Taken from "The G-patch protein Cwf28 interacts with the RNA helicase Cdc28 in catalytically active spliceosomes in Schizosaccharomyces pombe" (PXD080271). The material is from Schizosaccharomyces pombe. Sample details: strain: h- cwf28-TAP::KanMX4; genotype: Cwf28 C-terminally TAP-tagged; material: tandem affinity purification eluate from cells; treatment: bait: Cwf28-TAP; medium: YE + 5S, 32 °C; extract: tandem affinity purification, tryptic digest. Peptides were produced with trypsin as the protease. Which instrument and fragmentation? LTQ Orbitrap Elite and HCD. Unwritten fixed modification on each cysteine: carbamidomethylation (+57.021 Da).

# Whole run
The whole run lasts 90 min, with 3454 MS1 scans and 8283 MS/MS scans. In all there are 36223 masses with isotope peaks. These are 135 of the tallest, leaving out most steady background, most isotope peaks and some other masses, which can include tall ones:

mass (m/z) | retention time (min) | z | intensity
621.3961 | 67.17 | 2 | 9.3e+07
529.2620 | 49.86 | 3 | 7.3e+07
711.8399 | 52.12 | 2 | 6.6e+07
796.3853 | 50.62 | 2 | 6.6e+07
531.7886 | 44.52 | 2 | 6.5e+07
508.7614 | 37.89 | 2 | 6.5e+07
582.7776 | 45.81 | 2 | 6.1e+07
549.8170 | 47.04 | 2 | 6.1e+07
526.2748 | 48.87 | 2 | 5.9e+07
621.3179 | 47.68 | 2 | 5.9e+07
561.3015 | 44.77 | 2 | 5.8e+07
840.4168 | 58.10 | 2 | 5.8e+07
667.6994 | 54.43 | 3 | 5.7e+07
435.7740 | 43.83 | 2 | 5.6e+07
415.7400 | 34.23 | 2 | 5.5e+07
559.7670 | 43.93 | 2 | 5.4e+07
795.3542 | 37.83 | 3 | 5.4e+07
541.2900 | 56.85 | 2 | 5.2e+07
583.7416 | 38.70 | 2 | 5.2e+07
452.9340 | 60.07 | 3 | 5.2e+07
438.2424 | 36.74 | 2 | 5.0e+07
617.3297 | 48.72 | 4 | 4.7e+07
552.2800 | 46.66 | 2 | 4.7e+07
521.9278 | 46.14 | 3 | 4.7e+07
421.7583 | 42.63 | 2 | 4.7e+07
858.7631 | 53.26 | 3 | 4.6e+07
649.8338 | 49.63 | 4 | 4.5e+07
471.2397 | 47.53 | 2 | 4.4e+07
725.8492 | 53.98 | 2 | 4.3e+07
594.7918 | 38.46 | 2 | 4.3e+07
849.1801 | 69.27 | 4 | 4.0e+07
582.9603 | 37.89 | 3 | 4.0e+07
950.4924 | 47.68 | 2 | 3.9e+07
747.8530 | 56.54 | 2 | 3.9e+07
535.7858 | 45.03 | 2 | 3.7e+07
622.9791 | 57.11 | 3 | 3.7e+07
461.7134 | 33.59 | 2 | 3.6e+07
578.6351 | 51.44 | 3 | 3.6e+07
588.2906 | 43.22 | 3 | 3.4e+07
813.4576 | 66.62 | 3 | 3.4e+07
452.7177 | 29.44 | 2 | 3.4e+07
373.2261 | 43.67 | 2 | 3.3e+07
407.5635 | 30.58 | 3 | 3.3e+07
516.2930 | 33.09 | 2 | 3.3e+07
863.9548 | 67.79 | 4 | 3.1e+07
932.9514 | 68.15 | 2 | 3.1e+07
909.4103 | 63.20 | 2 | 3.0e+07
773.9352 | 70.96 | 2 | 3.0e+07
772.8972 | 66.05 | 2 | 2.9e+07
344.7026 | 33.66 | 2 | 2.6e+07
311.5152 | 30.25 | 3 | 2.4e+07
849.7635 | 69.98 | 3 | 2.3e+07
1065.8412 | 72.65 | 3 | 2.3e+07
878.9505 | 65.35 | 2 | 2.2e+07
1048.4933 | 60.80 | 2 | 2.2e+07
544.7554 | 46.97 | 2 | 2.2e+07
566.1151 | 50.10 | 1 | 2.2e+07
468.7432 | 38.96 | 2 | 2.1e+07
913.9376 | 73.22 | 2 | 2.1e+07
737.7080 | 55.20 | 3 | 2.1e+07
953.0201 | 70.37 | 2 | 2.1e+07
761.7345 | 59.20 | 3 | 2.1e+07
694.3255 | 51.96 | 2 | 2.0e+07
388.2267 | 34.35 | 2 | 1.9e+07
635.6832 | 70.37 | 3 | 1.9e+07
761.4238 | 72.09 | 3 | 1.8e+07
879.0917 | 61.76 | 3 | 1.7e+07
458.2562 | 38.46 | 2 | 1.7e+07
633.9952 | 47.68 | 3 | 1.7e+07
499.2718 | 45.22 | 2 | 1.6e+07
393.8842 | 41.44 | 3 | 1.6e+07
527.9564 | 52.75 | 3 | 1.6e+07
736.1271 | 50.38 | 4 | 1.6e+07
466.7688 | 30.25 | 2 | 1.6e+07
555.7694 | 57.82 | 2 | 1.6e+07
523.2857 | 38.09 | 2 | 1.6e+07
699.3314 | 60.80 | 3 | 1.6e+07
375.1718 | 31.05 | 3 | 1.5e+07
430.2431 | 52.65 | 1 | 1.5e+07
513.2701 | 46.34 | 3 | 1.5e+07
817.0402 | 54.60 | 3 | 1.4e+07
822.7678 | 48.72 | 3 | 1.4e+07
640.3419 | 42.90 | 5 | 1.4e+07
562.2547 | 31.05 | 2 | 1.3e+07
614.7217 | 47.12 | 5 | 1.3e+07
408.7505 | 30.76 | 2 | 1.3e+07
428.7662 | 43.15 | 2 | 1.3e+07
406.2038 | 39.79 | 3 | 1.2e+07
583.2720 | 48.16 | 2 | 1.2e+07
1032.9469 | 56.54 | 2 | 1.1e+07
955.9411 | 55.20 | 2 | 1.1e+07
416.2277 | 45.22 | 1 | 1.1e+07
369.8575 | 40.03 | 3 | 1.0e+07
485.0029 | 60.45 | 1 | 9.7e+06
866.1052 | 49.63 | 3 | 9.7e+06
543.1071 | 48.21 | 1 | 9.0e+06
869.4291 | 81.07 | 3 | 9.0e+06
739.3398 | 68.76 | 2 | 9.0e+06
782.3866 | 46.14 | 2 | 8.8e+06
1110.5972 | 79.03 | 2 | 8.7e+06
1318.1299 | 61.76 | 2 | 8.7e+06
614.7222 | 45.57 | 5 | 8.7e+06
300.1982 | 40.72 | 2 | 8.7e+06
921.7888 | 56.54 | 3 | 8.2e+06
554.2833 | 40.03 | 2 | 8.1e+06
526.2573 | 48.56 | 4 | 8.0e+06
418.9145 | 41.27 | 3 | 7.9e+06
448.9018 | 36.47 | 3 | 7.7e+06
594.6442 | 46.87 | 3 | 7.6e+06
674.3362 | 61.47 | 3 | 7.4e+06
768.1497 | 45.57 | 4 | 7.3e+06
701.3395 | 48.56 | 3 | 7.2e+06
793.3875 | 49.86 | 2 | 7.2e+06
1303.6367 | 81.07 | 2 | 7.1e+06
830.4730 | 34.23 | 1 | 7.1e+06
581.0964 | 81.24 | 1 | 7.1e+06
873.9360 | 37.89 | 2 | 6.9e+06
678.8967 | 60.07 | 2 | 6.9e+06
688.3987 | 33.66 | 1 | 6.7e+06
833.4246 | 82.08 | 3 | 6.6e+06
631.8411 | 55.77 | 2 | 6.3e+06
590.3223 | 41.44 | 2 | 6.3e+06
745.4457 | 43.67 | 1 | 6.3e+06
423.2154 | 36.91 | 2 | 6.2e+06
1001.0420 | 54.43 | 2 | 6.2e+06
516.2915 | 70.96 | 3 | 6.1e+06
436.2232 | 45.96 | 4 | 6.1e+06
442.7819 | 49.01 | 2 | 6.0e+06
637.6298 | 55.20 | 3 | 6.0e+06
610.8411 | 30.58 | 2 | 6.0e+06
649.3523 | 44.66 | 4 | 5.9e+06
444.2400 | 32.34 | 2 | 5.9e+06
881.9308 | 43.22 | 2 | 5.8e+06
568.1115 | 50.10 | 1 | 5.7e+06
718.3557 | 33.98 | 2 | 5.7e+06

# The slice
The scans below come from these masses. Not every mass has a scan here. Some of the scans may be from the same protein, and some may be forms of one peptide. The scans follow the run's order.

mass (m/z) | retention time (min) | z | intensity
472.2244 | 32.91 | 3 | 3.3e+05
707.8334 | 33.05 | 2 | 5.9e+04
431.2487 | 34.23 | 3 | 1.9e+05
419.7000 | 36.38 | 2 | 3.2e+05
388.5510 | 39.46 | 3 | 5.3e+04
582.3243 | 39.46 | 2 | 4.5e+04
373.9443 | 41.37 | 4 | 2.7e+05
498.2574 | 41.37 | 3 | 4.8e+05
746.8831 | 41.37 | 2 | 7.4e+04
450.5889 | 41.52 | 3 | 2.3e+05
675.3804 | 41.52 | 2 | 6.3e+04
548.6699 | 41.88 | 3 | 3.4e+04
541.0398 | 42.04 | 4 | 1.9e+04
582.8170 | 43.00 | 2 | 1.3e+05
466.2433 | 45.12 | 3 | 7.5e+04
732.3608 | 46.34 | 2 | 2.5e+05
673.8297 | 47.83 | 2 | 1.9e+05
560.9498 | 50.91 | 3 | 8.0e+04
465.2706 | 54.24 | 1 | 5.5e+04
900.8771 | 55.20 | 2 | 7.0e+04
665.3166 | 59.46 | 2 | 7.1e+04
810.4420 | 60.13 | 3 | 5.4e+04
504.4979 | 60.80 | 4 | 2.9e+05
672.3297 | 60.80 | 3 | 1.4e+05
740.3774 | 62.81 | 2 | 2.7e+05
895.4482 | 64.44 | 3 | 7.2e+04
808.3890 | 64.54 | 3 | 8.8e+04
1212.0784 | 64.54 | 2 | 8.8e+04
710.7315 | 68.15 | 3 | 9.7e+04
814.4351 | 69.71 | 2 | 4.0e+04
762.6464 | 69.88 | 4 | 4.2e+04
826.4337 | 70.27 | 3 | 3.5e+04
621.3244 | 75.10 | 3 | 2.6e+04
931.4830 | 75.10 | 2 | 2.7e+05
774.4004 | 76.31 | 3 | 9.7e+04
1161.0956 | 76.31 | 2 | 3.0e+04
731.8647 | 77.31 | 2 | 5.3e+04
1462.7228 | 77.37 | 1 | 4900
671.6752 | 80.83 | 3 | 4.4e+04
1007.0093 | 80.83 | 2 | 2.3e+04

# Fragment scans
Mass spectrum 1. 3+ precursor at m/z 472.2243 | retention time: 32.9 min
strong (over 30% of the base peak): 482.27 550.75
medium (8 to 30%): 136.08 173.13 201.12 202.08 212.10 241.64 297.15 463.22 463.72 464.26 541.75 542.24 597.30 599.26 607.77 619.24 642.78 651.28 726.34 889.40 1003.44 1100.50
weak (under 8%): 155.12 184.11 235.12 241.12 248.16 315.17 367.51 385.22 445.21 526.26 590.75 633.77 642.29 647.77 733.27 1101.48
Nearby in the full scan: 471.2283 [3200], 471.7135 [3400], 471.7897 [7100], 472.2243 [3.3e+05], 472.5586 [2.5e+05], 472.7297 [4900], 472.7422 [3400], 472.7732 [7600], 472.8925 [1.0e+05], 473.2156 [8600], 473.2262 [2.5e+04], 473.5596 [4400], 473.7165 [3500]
Sequences that fit:
  LSNPNYEDPHTK (prob. 99%)
Annotation:
248.16 y2
385.22 y3
482.27 y4
241.64 y4^2
597.30 y5
726.34 y6
889.40 y7
445.21 y7^2
1003.44 y8
1100.50 y9
550.75 y9^2
367.51 y9^3
607.77 y10^2
651.28 y11^2
201.12 b2
315.17 b3
526.26 b5
184.11 y3-H2O^2
464.26 y4-H2O
541.75 y9-H2O^2
542.24 y9-NH3^2
599.26 y10-NH3^2
642.29 y11-H2O^2
642.78 y11-NH3^2
297.15 b3-H2O
173.13 a2
202.08 internal SN
212.10 internal NP
235.12 internal PH
619.24 internal PNYED
136.08 Imm-Y

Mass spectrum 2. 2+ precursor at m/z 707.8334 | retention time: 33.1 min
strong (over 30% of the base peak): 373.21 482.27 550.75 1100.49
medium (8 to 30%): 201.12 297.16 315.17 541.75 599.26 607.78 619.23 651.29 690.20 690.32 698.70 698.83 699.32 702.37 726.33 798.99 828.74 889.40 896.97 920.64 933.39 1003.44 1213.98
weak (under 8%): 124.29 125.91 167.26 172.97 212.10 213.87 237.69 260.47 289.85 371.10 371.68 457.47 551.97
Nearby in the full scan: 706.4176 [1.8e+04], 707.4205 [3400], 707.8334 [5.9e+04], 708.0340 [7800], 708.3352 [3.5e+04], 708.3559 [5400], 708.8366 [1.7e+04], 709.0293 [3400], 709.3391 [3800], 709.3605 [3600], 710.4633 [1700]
Same neutral mass as scan 1, in a different charge state and at about the same time. The peaks in common include scan 1's y4, y6, y7, y8, y9, y9^2, y10^2 and y11^2.
Sequences that fit:
  LSNPNYEDPHTK (prob. 99%)
Annotation:
482.27 y4
726.33 y6
889.40 y7
1003.44 y8
1100.49 y9
550.75 y9^2
607.78 y10^2
651.29 y11^2
201.12 b2
315.17 b3
933.39 b8
541.75 y9-H2O^2
599.26 y10-NH3^2
297.16 b3-H2O
698.83 precursor-H2O^2
699.32 precursor-NH3^2
212.10 internal NP
619.23 internal PNYED

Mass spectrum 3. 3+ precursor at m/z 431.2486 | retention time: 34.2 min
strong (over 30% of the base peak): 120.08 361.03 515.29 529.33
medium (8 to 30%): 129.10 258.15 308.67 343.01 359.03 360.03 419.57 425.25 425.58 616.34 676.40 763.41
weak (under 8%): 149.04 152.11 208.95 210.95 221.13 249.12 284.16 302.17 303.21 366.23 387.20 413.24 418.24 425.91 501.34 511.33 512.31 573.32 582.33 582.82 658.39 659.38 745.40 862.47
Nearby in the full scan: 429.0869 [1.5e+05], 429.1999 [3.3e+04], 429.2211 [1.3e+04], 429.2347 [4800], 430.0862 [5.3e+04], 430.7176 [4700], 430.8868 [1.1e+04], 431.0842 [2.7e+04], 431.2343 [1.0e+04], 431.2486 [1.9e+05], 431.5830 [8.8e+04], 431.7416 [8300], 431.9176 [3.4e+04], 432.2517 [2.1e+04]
Sequences that fit:
  KSTIVFTPDRK (prob. 99%)
Annotation:
303.21 y2
152.11 y2^2
418.24 y3
515.29 y4
258.15 y4^2
616.34 y5
308.67 y5^2
763.41 y6
862.47 y7
582.33 y10^2
529.33 b5
676.40 b6
573.32 b10^2
129.10 y1-H2O
745.40 y6-H2O
413.24 b4-NH3
511.33 b5-H2O
512.31 b5-NH3
658.39 b6-H2O
501.34 a5
425.25 precursor-H2O^3
425.58 precursor-NH3^3
221.13 internal FT-CO
249.12 internal FT
284.16 internal STI-H2O
302.17 internal STI
120.08 Imm-F

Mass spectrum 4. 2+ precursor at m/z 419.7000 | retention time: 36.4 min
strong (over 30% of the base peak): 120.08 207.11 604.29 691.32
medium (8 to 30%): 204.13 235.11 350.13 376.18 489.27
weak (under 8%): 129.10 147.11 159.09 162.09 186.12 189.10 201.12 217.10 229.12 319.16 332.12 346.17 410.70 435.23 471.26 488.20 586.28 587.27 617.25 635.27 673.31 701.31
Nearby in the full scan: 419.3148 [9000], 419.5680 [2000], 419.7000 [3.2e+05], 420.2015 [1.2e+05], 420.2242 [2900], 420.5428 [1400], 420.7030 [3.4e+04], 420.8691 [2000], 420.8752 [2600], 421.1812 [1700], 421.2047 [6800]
Sequences that fit:
  FSDLGDGK (prob. 99%)
Annotation:
147.11 y1
204.13 y2
319.16 y3
376.18 y4
489.27 y5
604.29 y6
691.32 y7
346.17 y7^2
235.11 b2
350.13 b3
635.27 b6
129.10 y1-H2O
186.12 y2-H2O
471.26 y5-H2O
586.28 y6-H2O
587.27 y6-NH3
673.31 y7-H2O
217.10 b2-H2O
332.12 b3-H2O
617.25 b6-H2O
207.11 a2
410.70 precursor-H2O^2
201.12 internal DL-CO
229.12 internal DL
120.08 Imm-F

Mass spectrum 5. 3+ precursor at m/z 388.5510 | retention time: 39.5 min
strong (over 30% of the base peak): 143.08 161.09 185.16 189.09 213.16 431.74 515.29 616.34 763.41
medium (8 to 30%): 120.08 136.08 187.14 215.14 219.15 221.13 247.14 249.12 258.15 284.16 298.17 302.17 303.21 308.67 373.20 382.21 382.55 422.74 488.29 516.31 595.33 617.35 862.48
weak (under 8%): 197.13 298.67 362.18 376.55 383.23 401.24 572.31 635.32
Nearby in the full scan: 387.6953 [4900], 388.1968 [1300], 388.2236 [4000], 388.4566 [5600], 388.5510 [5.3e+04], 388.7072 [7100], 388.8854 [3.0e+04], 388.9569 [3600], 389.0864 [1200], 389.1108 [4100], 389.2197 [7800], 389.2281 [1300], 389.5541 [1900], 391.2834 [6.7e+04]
Against scan 3, this peptide measures about 128.09 Da lighter. Recurring here: scan 3's y2, y4, y4^2, y5, y5^2, y6 and y7. Moved by the same mass: that scan's b5 to 401.24 (b4 here).
Sequences that fit:
  STIVFTPDRK (prob. 99%)
Annotation:
303.21 y2
515.29 y4
258.15 y4^2
616.34 y5
308.67 y5^2
763.41 y6
382.21 y6^2
862.48 y7
431.74 y7^2
488.29 y8^2
189.09 b2
302.17 b3
401.24 b4
373.20 y6-H2O^2
422.74 y7-H2O^2
284.16 b3-H2O
383.23 b4-H2O
161.09 a2
382.55 precursor-H2O^3
185.16 internal IV-CO
187.14 internal TI-CO
197.13 internal TI-H2O
213.16 internal IV
215.14 internal TI
219.15 internal VF-CO
221.13 internal FT-CO
247.14 internal VF
249.12 internal FT
120.08 Imm-F

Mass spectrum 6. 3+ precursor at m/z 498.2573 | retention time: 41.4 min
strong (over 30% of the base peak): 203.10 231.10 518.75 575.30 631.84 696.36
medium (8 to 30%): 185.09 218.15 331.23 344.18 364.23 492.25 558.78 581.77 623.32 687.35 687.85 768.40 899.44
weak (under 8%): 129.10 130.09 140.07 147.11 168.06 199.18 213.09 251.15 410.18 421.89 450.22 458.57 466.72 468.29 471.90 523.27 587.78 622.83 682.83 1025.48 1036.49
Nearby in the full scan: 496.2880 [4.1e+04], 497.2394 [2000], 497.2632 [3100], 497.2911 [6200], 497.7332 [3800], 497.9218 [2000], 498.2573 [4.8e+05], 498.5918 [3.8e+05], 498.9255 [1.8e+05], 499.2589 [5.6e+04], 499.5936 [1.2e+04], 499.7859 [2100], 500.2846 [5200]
Sequences that fit:
  TELLHMDNAHLAK (prob. 99%)
Annotation:
147.11 y1
218.15 y2
331.23 y3
468.29 y4
768.40 y7
899.44 y8
450.22 y8^2
518.75 y9^2
575.30 y10^2
631.84 y11^2
696.36 y12^2
231.10 b2
344.18 b3
1025.48 b9
581.77 b10^2
129.10 y1-H2O
130.09 y1-NH3
622.83 y11-H2O^2
623.32 y11-NH3^2
687.35 y12-H2O^2
213.09 b2-H2O
203.10 a2
492.25 precursor-H2O^3
251.15 internal LH
364.23 internal LLH
687.85 y12-H2O^2 M+1

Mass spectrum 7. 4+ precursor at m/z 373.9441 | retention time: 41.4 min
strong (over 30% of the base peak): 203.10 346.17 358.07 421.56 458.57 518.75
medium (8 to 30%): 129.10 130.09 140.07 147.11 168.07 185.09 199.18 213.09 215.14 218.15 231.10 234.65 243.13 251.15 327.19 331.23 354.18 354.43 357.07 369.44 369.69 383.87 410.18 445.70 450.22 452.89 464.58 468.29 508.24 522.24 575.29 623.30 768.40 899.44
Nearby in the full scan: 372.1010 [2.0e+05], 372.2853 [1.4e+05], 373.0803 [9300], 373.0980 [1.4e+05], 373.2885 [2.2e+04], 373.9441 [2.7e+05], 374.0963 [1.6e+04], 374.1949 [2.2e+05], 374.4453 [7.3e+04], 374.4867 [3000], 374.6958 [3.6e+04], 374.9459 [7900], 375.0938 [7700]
Same neutral mass as scan 6, in a different charge state and at about the same time. The peaks in common include that scan's y2, y3, y4, y7, y8, y8^2, y9^2 and y10^2.
Sequences that fit:
  TELLHMDNAHLAK (prob. 99%)
Annotation:
147.11 y1
218.15 y2
331.23 y3
468.29 y4
234.65 y4^2
327.19 y6^2
768.40 y7
899.44 y8
450.22 y8^2
518.75 y9^2
346.17 y9^3
575.29 y10^2
383.87 y10^3
421.56 y11^3
464.58 y12^3
231.10 b2
129.10 y1-H2O
130.09 y1-NH3
213.09 b2-H2O
354.18 b6-H2O^2
203.10 a2
369.44 precursor-H2O^4
369.69 precursor-NH3^4
215.14 internal EL-CO
243.13 internal EL
251.15 internal LH

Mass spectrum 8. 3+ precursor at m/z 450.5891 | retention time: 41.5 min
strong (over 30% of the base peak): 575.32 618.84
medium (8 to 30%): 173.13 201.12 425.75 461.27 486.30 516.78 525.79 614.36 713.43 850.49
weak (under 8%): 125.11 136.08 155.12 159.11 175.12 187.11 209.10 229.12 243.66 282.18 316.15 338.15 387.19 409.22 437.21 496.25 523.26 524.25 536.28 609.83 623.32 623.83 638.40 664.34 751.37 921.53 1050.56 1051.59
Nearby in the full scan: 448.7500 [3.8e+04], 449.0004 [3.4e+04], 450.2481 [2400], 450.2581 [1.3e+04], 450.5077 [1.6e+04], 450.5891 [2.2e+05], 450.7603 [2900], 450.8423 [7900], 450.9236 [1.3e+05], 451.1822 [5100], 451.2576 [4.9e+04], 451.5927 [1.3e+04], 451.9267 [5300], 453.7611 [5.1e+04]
Sequences that fit:
  LSVEAHVQPITR (prob. 99%)
Annotation:
175.12 y1
486.30 y4
243.66 y4^2
614.36 y5
713.43 y6
850.49 y7
425.75 y7^2
921.53 y8
461.27 y8^2
1050.56 y9
525.79 y9^2
575.32 y10^2
618.84 y11^2
201.12 b2
516.78 y9-H2O^2
609.83 y11-H2O^2
282.18 b3-H2O
173.13 a2
159.11 internal SV-CO
187.11 internal SV
209.10 internal AH
229.12 internal VE
316.15 internal SVE
338.15 internal EAH
387.19 internal SVEA
437.21 internal VEAH

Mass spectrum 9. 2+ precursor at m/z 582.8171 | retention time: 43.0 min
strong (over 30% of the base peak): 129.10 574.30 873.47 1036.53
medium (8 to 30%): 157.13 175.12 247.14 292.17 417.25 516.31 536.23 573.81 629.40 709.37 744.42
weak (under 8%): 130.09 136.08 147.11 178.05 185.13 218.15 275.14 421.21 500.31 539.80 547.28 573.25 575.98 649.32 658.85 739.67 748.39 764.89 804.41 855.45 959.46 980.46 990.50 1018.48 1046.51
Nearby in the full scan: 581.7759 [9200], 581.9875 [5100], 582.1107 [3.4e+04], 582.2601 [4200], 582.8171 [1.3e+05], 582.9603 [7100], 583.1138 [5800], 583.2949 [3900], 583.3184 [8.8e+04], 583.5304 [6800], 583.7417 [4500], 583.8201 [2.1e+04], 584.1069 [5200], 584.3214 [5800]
Sequences that fit:
  KYEDIVLER (prob. 99%)
Annotation:
175.12 y1
417.25 y3
516.31 y4
629.40 y5
744.42 y6
873.47 y7
1036.53 y8
292.17 b2
421.21 b3
536.23 b4
649.32 b5
748.39 b6
855.45 y7-H2O
275.14 b2-NH3
573.81 precursor-H2O^2
574.30 precursor-NH3^2
136.08 Imm-Y

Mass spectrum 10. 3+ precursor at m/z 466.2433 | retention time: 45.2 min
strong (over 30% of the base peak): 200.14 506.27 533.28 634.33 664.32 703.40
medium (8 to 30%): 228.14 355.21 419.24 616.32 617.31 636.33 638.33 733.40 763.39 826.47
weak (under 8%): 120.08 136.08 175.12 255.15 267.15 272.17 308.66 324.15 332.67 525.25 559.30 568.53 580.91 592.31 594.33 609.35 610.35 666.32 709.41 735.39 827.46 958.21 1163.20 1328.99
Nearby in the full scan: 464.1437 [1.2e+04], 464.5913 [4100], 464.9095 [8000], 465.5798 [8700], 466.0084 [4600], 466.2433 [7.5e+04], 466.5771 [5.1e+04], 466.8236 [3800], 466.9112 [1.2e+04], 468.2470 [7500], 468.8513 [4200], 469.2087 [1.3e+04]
Sequences that fit:
  RVYNMVQSFPR (prob. 99%)
Annotation:
175.12 y1
272.17 y2
506.27 y4
634.33 y5
733.40 y6
419.24 b3
533.28 b4
267.15 b4^2
664.32 b5
332.67 b5^2
763.39 b6
255.15 y2-NH3
616.32 y5-H2O
617.31 y5-NH3
308.66 y5-H2O^2
120.08 b2-NH3^2
324.15 b5-NH3^2
636.33 a5
200.14 internal VQ-CO
228.14 internal VQ
136.08 Imm-Y

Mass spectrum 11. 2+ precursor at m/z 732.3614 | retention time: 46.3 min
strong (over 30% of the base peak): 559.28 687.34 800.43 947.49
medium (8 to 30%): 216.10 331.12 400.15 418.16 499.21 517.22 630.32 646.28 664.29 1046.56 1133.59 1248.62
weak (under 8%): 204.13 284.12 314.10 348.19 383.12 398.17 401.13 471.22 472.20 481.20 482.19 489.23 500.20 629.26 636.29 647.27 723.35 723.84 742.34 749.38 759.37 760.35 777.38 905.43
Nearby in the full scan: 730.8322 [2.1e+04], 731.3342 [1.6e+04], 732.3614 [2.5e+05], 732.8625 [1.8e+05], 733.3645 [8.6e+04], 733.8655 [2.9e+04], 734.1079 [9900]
Sequences that fit:
  TNDSVFIGAPNGSGK (prob. 99%)
Annotation:
204.13 y2
348.19 y4
559.28 y6
630.32 y7
687.34 y8
800.43 y9
947.49 y10
1046.56 y11
1133.59 y12
1248.62 y13
216.10 b2
331.12 b3
418.16 b4
517.22 b5
664.29 b6
777.38 b7
905.43 b9
314.10 b3-NH3
400.15 b4-H2O
401.13 b4-NH3
499.21 b5-H2O
646.28 b6-H2O
647.27 b6-NH3
759.37 b7-H2O
760.35 b7-NH3
489.23 a5
636.29 a6
749.38 a7
723.35 precursor-H2O^2
723.84 precursor-NH3^2

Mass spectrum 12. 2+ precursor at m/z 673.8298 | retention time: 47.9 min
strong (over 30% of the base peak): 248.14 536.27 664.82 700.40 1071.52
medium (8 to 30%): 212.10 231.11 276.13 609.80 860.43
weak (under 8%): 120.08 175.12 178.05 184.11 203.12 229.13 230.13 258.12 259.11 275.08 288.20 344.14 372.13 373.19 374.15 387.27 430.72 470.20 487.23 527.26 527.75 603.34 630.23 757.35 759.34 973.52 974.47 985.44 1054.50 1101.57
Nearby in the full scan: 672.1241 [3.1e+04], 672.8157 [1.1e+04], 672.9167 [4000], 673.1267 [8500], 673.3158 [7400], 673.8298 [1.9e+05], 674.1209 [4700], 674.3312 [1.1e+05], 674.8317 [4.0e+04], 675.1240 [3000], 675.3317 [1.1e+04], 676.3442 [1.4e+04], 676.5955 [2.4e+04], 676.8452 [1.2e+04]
Sequences that fit:
  QFPNCPSEVIR (prob. 99%)
Annotation:
175.12 y1
288.20 y2
387.27 y3
603.34 y5
700.40 y6
860.43 y7
430.72 y7^2
974.47 y8
1071.52 y9
536.27 y9^2
609.80 y10^2
276.13 b2
373.19 b3
487.23 b4
1054.50 y9-NH3
527.26 y9-H2O^2
527.75 y9-NH3^2
258.12 b2-H2O
259.11 b2-NH3
470.20 b4-NH3
630.23 b5-NH3
248.14 a2
664.82 precursor-H2O^2
184.11 internal PN-CO
212.10 internal PN
275.08 internal NC
372.13 internal PNC
120.08 Imm-F

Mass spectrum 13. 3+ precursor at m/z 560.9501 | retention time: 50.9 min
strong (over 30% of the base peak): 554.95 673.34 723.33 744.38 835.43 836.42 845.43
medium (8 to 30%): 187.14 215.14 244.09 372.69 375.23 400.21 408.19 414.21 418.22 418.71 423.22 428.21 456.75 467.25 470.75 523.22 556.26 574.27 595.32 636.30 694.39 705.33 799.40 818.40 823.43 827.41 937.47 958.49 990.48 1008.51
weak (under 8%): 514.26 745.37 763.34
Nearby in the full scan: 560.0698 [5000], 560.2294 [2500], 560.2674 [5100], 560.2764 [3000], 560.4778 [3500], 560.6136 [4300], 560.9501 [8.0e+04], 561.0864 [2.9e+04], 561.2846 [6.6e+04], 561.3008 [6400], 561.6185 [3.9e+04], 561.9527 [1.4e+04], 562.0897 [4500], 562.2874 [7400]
Sequences that fit:
  RGWSSVATLSLDTCK (prob. 99%)
Annotation:
408.19 y3
523.22 y4
636.30 y5
723.33 y6
836.42 y7
418.71 y7^2
937.47 y8
1008.51 y9
400.21 b3
574.27 b5
673.34 b6
744.38 b7
372.69 b7^2
845.43 b8
423.22 b8^2
705.33 y6-H2O
818.40 y7-H2O
556.26 b5-H2O
827.41 b8-H2O
414.21 b8-H2O^2
470.75 b9-H2O^2
514.26 b10-H2O^2
554.95 precursor-H2O^3
187.14 internal TL-CO
215.14 internal TL

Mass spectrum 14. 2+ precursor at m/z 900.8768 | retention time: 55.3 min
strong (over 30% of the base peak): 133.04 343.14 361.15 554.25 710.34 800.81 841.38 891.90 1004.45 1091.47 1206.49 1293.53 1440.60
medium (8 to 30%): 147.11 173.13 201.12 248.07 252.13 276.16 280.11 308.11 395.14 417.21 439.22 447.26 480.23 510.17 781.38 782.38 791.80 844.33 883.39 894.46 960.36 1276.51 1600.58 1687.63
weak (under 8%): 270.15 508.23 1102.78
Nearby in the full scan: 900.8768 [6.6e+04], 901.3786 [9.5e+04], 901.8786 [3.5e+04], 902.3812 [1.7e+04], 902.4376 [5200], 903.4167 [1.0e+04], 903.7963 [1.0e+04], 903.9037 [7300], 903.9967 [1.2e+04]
Sequences that fit:
  LSCFSDSYMGVDYEK (prob. 99%)
Annotation:
147.11 y1
276.16 y2
439.22 y3
554.25 y4
710.34 y6
841.38 y7
1004.45 y8
1091.47 y9
1206.49 y10
1293.53 y11
1440.60 y12
800.81 y13^2
844.33 y14^2
201.12 b2
361.15 b3
508.23 b4
960.36 b8
1276.51 y11-NH3
791.80 y13-H2O^2
343.14 b3-H2O
173.13 a2
480.23 a4
248.07 internal SC
280.11 internal CF-CO
308.11 internal CF
395.14 internal SCF
510.17 internal CFSD
133.04 Imm-C(cam)

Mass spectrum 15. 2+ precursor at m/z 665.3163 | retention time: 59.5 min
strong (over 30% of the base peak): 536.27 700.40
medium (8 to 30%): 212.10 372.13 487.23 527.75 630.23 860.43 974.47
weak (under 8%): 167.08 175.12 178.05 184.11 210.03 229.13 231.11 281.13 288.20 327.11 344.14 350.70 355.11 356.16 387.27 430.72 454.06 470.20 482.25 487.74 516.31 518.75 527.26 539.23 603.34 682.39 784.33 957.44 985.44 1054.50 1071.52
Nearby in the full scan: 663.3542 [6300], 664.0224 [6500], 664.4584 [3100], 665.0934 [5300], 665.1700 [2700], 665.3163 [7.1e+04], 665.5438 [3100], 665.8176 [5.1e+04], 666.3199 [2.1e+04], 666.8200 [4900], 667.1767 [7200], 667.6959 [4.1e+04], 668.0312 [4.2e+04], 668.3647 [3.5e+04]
Relative to scan 12, the neutral mass is about 17.03 Da lighter. Recurring here: scan 12's y3, y5, y6, y7, y7^2, y8, y9 and y9^2. Shifted by that mass: that scan's b3 to 356.16, b4 to 470.20.
Sequences that fit:
  (-17.03)-QFPNCPSEVIR (prob. 99%)
Annotation:
175.12 y1
288.20 y2
387.27 y3
516.31 y4
603.34 y5
700.40 y6
350.70 y6^2
860.43 y7
430.72 y7^2
974.47 y8
487.74 y8^2
1071.52 y9
536.27 y9^2
356.16 b3
470.20 b4
630.23 b5
682.39 y6-H2O
957.44 y8-NH3
1054.50 y9-NH3
527.26 y9-H2O^2
527.75 y9-NH3^2
231.11 a2
184.11 internal PN-CO
212.10 internal PN
372.13 internal PNC

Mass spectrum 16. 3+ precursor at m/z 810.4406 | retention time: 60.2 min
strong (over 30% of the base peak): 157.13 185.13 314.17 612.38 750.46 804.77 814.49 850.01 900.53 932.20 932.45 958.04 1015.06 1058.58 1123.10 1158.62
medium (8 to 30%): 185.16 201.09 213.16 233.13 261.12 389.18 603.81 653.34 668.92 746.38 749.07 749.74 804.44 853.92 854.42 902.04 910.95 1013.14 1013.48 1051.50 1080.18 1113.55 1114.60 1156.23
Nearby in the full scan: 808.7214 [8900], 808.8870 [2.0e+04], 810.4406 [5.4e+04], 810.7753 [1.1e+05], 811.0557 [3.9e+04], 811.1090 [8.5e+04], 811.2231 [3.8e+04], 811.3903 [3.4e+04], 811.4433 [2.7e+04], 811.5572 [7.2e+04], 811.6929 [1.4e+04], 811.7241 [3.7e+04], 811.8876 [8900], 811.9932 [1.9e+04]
Sequences that fit:
  LAESNDTAQYIRPLQQVILTR (prob. 99%)
Annotation:
612.38 y10^2
668.92 y11^2
750.46 y12^2
814.49 y13^2
850.01 y14^2
900.53 y15^2
958.04 y16^2
1015.06 y17^2
1058.58 y18^2
1123.10 y19^2
749.07 y19^3
1158.62 y20^2
185.13 b2
314.17 b3
157.13 a2
804.44 precursor-H2O^3
804.77 precursor-NH3^3
185.16 internal VI-CO
201.09 internal AE
213.16 internal VI

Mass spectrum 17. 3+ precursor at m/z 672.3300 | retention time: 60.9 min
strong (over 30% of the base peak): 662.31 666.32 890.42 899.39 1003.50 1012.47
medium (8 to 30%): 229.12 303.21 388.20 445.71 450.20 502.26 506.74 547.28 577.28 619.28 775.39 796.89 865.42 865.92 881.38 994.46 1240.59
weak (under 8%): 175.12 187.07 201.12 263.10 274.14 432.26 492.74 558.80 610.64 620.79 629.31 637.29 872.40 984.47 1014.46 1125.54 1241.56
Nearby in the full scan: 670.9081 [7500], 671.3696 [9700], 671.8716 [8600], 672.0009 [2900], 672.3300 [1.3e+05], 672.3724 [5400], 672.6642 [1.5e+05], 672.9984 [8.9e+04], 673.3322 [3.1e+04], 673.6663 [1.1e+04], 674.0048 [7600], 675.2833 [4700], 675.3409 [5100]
Sequences that fit:
  EGVHDVFDIIDLDDEKR (prob. 99%)
Annotation:
175.12 y1
303.21 y2
432.26 y3
547.28 y4
274.14 y4^2
662.31 y5
775.39 y6
388.20 y6^2
890.42 y7
445.71 y7^2
1003.50 y8
502.26 y8^2
558.80 y9^2
796.89 y13^2
865.42 y14^2
577.28 y14^3
629.31 y16^3
187.07 b2
637.29 b6
899.39 b8
450.20 b8^2
1012.47 b9
506.74 b9^2
1240.59 b11
620.79 b11^2
872.40 y7-H2O
619.28 b6-H2O
881.38 b8-H2O
994.46 b9-H2O
984.47 a9
666.32 precursor-H2O^3
201.12 internal DI-CO
229.12 internal DI
263.10 internal FD
865.92 y14^2 M+1

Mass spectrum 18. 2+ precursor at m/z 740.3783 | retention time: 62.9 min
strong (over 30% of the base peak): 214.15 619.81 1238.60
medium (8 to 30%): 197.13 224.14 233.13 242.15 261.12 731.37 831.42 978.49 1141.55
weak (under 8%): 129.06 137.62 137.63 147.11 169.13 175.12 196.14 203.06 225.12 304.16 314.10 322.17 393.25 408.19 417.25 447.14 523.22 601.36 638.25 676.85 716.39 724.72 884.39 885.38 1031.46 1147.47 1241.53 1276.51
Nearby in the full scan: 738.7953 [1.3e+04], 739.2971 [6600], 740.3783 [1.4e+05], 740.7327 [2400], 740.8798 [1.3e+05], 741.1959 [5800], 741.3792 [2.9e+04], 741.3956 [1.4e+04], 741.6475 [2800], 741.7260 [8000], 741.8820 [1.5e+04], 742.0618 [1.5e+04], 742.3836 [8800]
Sequences that fit:
  QIPYFDDALIER (prob. 99%)
Annotation:
175.12 y1
304.16 y2
417.25 y3
601.36 y5
716.39 y6
831.42 y7
978.49 y8
1141.55 y9
1238.60 y10
619.81 y10^2
242.15 b2
224.14 b2-H2O
225.12 b2-NH3
322.17 b3-NH3
214.15 a2
731.37 precursor-H2O^2
233.13 internal PY-CO
261.12 internal PY
408.19 internal PYF
523.22 internal PYFD
638.25 internal PYFDD

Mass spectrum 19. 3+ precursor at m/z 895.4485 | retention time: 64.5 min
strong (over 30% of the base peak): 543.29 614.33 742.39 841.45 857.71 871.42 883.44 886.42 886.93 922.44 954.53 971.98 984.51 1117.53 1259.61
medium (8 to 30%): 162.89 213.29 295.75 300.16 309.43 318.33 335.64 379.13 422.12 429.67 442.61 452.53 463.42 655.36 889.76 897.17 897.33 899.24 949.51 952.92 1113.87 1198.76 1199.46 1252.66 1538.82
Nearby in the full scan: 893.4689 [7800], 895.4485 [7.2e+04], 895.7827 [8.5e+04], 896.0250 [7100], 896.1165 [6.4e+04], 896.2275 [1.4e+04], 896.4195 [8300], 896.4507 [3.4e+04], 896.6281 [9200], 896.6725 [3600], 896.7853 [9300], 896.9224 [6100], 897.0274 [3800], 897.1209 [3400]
Sequences that fit:
  HGIAYISEITSSNDQNIVQYLYR (prob. 99%)
Annotation:
614.33 y4
841.45 y6
954.53 y7
655.36 b6
742.39 b7
871.42 b8
984.51 b9
543.29 b10^2
1259.61 b12
922.44 b17^2
971.98 b18^2
1117.53 b20^2
889.76 precursor-NH3^3

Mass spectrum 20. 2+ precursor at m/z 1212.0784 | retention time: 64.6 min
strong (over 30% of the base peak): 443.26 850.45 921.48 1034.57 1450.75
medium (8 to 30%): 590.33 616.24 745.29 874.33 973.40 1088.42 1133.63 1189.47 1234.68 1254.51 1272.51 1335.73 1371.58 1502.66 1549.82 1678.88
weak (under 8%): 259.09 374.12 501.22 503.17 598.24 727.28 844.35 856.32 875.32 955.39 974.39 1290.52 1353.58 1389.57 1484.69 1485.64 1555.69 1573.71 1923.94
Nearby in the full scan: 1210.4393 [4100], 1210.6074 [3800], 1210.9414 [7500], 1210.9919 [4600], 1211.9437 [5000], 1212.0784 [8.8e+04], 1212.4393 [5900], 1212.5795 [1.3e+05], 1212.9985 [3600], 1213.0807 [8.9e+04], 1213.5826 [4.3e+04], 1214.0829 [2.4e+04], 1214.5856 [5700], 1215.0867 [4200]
Sequences that fit:
  ELEEDEEVDTTVIAPYFPAQK (prob. 99%)
Annotation:
443.26 y4
590.33 y5
850.45 y7
921.48 y8
1034.57 y9
1133.63 y10
1234.68 y11
1335.73 y12
1450.75 y13
1549.82 y14
1678.88 y15
501.22 b4
616.24 b5
745.29 b6
874.33 b7
973.40 b8
1088.42 b9
1189.47 b10
1290.52 b11
1502.66 b13
1573.71 b14
598.24 b5-H2O
727.28 b6-H2O
856.32 b7-H2O
955.39 b8-H2O
1272.51 b11-H2O
1371.58 b12-H2O
1555.69 b14-H2O
259.09 internal EE
374.12 internal EED

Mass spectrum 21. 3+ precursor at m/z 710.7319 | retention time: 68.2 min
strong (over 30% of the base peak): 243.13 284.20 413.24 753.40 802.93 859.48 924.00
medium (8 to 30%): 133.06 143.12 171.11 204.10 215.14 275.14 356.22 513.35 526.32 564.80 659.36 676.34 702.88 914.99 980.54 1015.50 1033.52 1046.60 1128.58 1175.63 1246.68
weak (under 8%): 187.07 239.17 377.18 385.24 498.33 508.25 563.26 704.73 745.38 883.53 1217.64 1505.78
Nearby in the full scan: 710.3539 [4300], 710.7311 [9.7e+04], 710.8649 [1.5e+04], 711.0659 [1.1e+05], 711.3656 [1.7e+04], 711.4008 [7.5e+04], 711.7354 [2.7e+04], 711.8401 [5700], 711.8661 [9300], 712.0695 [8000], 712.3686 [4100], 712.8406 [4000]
Sequences that fit:
  GLLEIVTSAAEYEQLPIRK (prob. 99%)
Annotation:
513.35 y4
883.53 y7
1046.60 y8
1175.63 y9
1246.68 y10
659.36 y11^2
702.88 y12^2
753.40 y13^2
802.93 y14^2
859.48 y15^2
924.00 y16^2
980.54 y17^2
171.11 b2
284.20 b3
413.24 b4
526.32 b5
914.99 y16-H2O^2
143.12 a2
385.24 a4
498.33 a5
704.73 precursor-H2O^3
215.14 internal LE-CO
243.13 internal LE
356.22 internal LLE

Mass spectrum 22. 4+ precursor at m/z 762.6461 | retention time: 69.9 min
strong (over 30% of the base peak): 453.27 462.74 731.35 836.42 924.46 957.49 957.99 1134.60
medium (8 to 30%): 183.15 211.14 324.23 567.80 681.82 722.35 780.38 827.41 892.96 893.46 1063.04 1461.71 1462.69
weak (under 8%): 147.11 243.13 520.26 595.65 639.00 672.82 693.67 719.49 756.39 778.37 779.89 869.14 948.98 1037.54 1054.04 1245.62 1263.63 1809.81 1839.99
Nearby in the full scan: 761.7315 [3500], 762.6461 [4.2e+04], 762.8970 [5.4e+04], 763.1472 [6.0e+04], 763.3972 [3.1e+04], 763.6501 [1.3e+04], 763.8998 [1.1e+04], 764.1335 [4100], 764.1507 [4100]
Sequences that fit:
  YKDDEHIVNFTVPLLEPLPPCYFIK (prob. 90%)
Annotation:
147.11 y1
827.41 y6
924.46 y7
462.74 y7^2
1037.54 y8
1134.60 y9
567.80 y9^2
1263.63 y10
681.82 b11^2
1461.71 b12
731.35 b12^2
779.89 b13^2
520.26 b13^3
836.42 b14^2
892.96 b15^2
595.65 b15^3
957.49 b16^2
672.82 b11-H2O^2
722.35 b12-H2O^2
948.98 b16-NH3^2
1054.04 b18-NH3^2
183.15 internal PL-CO
211.14 internal PL
243.13 internal LE
324.23 internal PLL
453.27 internal PLLE
893.46 b15^2 M+1
957.99 b16^2 M+1

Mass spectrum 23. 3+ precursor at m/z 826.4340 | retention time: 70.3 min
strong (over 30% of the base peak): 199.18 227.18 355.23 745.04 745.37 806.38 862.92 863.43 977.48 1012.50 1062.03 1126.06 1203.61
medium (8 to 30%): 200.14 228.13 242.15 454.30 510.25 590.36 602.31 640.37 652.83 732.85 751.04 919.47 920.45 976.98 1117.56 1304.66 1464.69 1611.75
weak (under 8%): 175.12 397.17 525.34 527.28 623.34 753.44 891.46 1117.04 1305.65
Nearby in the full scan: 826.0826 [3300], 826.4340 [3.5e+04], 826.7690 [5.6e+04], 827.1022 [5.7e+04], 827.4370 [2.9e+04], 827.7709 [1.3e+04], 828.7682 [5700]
Sequences that fit:
  LIQVADLIFCTPSQWDSLSKR (prob. 99%)
Annotation:
175.12 y1
590.36 y5
891.46 y7
1203.61 y10
602.31 y10^2
1304.66 y11
652.83 y11^2
1464.69 y12
732.85 y12^2
1611.75 y13
806.38 y13^2
862.92 y14^2
919.47 y15^2
976.98 y16^2
1012.50 y17^2
1062.03 y18^2
1126.06 y19^2
751.04 y19^3
227.18 b2
355.23 b3
454.30 b4
525.34 b5
640.37 b6
1117.56 y19-NH3^2
623.34 b6-NH3
199.18 a2
200.14 internal QV-CO
228.13 internal QV
242.15 internal IQ
863.43 y14^2 M+1
977.48 y16^2 M+1

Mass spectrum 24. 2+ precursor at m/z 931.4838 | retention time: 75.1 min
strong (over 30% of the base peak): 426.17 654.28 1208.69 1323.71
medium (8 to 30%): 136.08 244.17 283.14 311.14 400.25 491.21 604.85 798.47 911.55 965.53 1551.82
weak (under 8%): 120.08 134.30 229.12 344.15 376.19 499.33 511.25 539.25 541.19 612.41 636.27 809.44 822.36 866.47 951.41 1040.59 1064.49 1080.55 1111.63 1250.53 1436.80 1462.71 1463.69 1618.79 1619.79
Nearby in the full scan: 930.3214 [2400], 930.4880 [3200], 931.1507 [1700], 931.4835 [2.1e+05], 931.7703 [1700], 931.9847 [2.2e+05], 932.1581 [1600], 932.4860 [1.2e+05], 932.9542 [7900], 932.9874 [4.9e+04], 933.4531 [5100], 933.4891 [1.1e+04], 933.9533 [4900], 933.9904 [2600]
Sequences that fit:
  YFDLDPAELGELVGVPK (prob. 99%)
Annotation:
244.17 y2
400.25 y4
499.33 y5
612.41 y6
798.47 y8
911.55 y9
1040.59 y10
1111.63 y11
1208.69 y12
604.85 y12^2
1323.71 y13
1436.80 y14
1551.82 y15
311.14 b2
426.17 b3
539.25 b4
654.28 b5
822.36 b7
951.41 b8
1064.49 b9
1462.71 b13
1618.79 b15
636.27 b5-H2O
283.14 a2
511.25 a4
229.12 internal DL
344.15 internal DLD
376.19 internal FDL
491.21 internal FDLD
120.08 Imm-F
136.08 Imm-Y
1619.79 b15 M+1

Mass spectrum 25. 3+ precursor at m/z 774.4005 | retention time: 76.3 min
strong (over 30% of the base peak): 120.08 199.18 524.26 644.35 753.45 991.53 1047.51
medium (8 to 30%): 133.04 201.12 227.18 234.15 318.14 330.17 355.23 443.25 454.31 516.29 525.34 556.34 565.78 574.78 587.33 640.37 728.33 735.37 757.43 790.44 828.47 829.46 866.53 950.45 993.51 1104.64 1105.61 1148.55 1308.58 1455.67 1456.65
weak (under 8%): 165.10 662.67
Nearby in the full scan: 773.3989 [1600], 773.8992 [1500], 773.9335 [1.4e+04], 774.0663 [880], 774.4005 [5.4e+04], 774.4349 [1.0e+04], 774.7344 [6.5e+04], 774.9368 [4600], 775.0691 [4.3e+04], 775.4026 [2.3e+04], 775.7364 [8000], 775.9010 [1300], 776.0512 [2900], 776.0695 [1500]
Compared with scan 23, the neutral mass is about 156.10 Da lighter. The peaks in common include that scan's b2, b3, b4, b5 and b6. Moved by the same mass, divided by the ion's charge: that scan's y7 to 735.37 (y6 here), y10 to 1047.51 (y9 here), y10^2 to 524.26 (y9^2 here), y11 to 1148.55 (y10 here), y11^2 to 574.78 (y10^2 here).
Sequences that fit:
  LIQVADLIFCTPSQWDSLSK (prob. 99%)
Annotation:
234.15 y2
735.37 y6
950.45 y8
1047.51 y9
524.26 y9^2
1148.55 y10
574.78 y10^2
1308.58 y11
1455.67 y12
728.33 y12^2
227.18 b2
355.23 b3
454.31 b4
525.34 b5
640.37 b6
753.45 b7
866.53 b8
565.78 y10-H2O^2
199.18 a2
201.12 internal SL
120.08 Imm-F
133.04 Imm-C(cam)

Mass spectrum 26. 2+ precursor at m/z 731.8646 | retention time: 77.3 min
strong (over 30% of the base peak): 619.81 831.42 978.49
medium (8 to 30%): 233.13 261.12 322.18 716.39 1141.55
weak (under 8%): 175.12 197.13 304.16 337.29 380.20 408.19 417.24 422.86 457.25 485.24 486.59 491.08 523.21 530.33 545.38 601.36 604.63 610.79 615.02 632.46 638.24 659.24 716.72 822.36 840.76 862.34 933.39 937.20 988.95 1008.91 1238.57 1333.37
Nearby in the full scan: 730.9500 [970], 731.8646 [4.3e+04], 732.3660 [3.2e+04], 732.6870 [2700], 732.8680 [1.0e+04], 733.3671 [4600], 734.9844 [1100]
Compared with scan 18, the neutral mass is about 17.03 Da lighter. The peaks in common include scan 18's y2, y3, y5, y6, y7, y8, y9 and y10^2.
Sequences that fit:
  (-17.03)-QIPYFDDALIER (prob. 99%)
Annotation:
175.12 y1
304.16 y2
417.24 y3
530.33 y4
601.36 y5
716.39 y6
831.42 y7
978.49 y8
1141.55 y9
619.81 y10^2
322.18 b3
485.24 b4
933.39 b8
610.79 y10-H2O^2
197.13 a2
457.25 a4
233.13 internal PY-CO
261.12 internal PY
408.19 internal PYF
523.21 internal PYFD
638.24 internal PYFDD

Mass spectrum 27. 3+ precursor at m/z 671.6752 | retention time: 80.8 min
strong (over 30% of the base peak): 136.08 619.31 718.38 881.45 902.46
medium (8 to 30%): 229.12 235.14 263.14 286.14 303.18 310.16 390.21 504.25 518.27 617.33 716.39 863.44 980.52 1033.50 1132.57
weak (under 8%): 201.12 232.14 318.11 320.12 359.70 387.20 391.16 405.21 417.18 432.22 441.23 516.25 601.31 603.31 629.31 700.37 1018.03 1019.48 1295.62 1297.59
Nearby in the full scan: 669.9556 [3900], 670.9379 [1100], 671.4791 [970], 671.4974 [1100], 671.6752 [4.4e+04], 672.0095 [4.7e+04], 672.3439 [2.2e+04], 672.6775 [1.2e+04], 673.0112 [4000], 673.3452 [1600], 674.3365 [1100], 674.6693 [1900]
Sequences that fit:
  LDGFALVADMVYVTQSAGR (prob. 99%)
Annotation:
232.14 y2
303.18 y3
390.21 y4
518.27 y5
619.31 y6
310.16 y6^2
718.38 y7
359.70 y7^2
881.45 y8
441.23 y8^2
980.52 y9
229.12 b2
286.14 b3
504.25 b5
617.33 b6
716.39 b7
902.46 b9
1033.50 b10
1132.57 b11
601.31 y6-H2O
700.37 y7-H2O
863.44 y8-H2O
432.22 y8-H2O^2
201.12 a2
235.14 internal VY-CO
263.14 internal VY
318.11 internal ADM
320.12 internal DGF
391.16 internal DGFA
417.18 internal VADM
136.08 Imm-Y

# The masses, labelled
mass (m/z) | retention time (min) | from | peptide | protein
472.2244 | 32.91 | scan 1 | LSNPNYEDPHTK | brr2
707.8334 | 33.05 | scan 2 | LSNPNYEDPHTK | brr2
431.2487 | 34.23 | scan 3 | KSTIVFTPDRK | brr2
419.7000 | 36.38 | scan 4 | FSDLGDGK | brr2
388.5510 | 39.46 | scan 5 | STIVFTPDRK | brr2
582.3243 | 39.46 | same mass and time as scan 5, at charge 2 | STIVFTPDRK | brr2
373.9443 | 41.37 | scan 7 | TELLHMDNAHLAK | brr2
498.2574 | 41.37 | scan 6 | TELLHMDNAHLAK | brr2
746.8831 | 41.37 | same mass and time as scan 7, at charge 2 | TELLHMDNAHLAK | brr2
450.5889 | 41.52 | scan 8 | LSVEAHVQPITR | brr2
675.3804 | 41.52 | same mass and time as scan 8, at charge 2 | LSVEAHVQPITR | brr2
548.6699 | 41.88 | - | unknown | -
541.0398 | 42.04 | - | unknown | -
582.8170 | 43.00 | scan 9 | KYEDIVLER | brr2
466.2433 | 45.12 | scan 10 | RVYNMVQSFPR | brr2
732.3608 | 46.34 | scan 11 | TNDSVFIGAPNGSGK | brr2
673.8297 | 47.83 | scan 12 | QFPNCPSEVIR | brr2
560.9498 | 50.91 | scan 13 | RGWSSVATLSLDTCK | brr2
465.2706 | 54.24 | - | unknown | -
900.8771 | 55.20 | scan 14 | LSCFSDSYMGVDYEK | brr2
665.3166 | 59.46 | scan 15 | (-17.03)-QFPNCPSEVIR | brr2
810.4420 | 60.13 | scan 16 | LAESNDTAQYIRPLQQVILTR | tif32
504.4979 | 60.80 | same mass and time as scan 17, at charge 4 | EGVHDVFDIIDLDDEKR | brr2
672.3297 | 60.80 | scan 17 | EGVHDVFDIIDLDDEKR | brr2
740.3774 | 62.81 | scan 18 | QIPYFDDALIER | brr2
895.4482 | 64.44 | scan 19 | HGIAYISEITSSNDQNIVQYLYR | brr2
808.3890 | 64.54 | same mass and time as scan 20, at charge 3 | ELEEDEEVDTTVIAPYFPAQK | brr2
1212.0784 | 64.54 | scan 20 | ELEEDEEVDTTVIAPYFPAQK | brr2
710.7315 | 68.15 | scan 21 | GLLEIVTSAAEYEQLPIRK | brr2
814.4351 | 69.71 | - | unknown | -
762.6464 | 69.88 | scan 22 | YKDDEHIVNFTVPLLEPLPPCYFIK | brr2
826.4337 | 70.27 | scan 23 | LIQVADLIFCTPSQWDSLSKR | brr2
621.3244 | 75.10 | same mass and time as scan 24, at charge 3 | YFDLDPAELGELVGVPK | brr2
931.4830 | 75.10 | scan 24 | YFDLDPAELGELVGVPK | brr2
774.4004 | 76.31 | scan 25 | LIQVADLIFCTPSQWDSLSK | brr2
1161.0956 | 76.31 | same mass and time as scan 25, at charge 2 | LIQVADLIFCTPSQWDSLSK | brr2
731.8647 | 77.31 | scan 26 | (-17.03)-QIPYFDDALIER | brr2
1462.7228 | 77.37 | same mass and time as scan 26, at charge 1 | (-17.03)-QIPYFDDALIER | brr2
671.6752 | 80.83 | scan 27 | LDGFALVADMVYVTQSAGR | brr2
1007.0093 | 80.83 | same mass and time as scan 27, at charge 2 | LDGFALVADMVYVTQSAGR | brr2

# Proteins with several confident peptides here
- Scans 1, 2, 3, 4, 5, 6, 7, 8, 9, 10, 11, 12, 13, 14, 15, 17, 18, 19, 20, 21, 22, 23, 24, 25, 26 and 27: 22 peptides of Pre-mRNA-splicing factor brr2 (brr2, Q9UT24). These scans cover residues 1110-1128, 1140-1154, 1169-1179, 1191-1207, 1211-1233, 1283-1307, 1379-1393, 1434-1441, 1456-1476, 1596-1606, 1650-1672, 1880-1906, 1915-1926, 1998-2009, 2013-2042, 2080-2100 and 2144-2158 of its 2176 residues.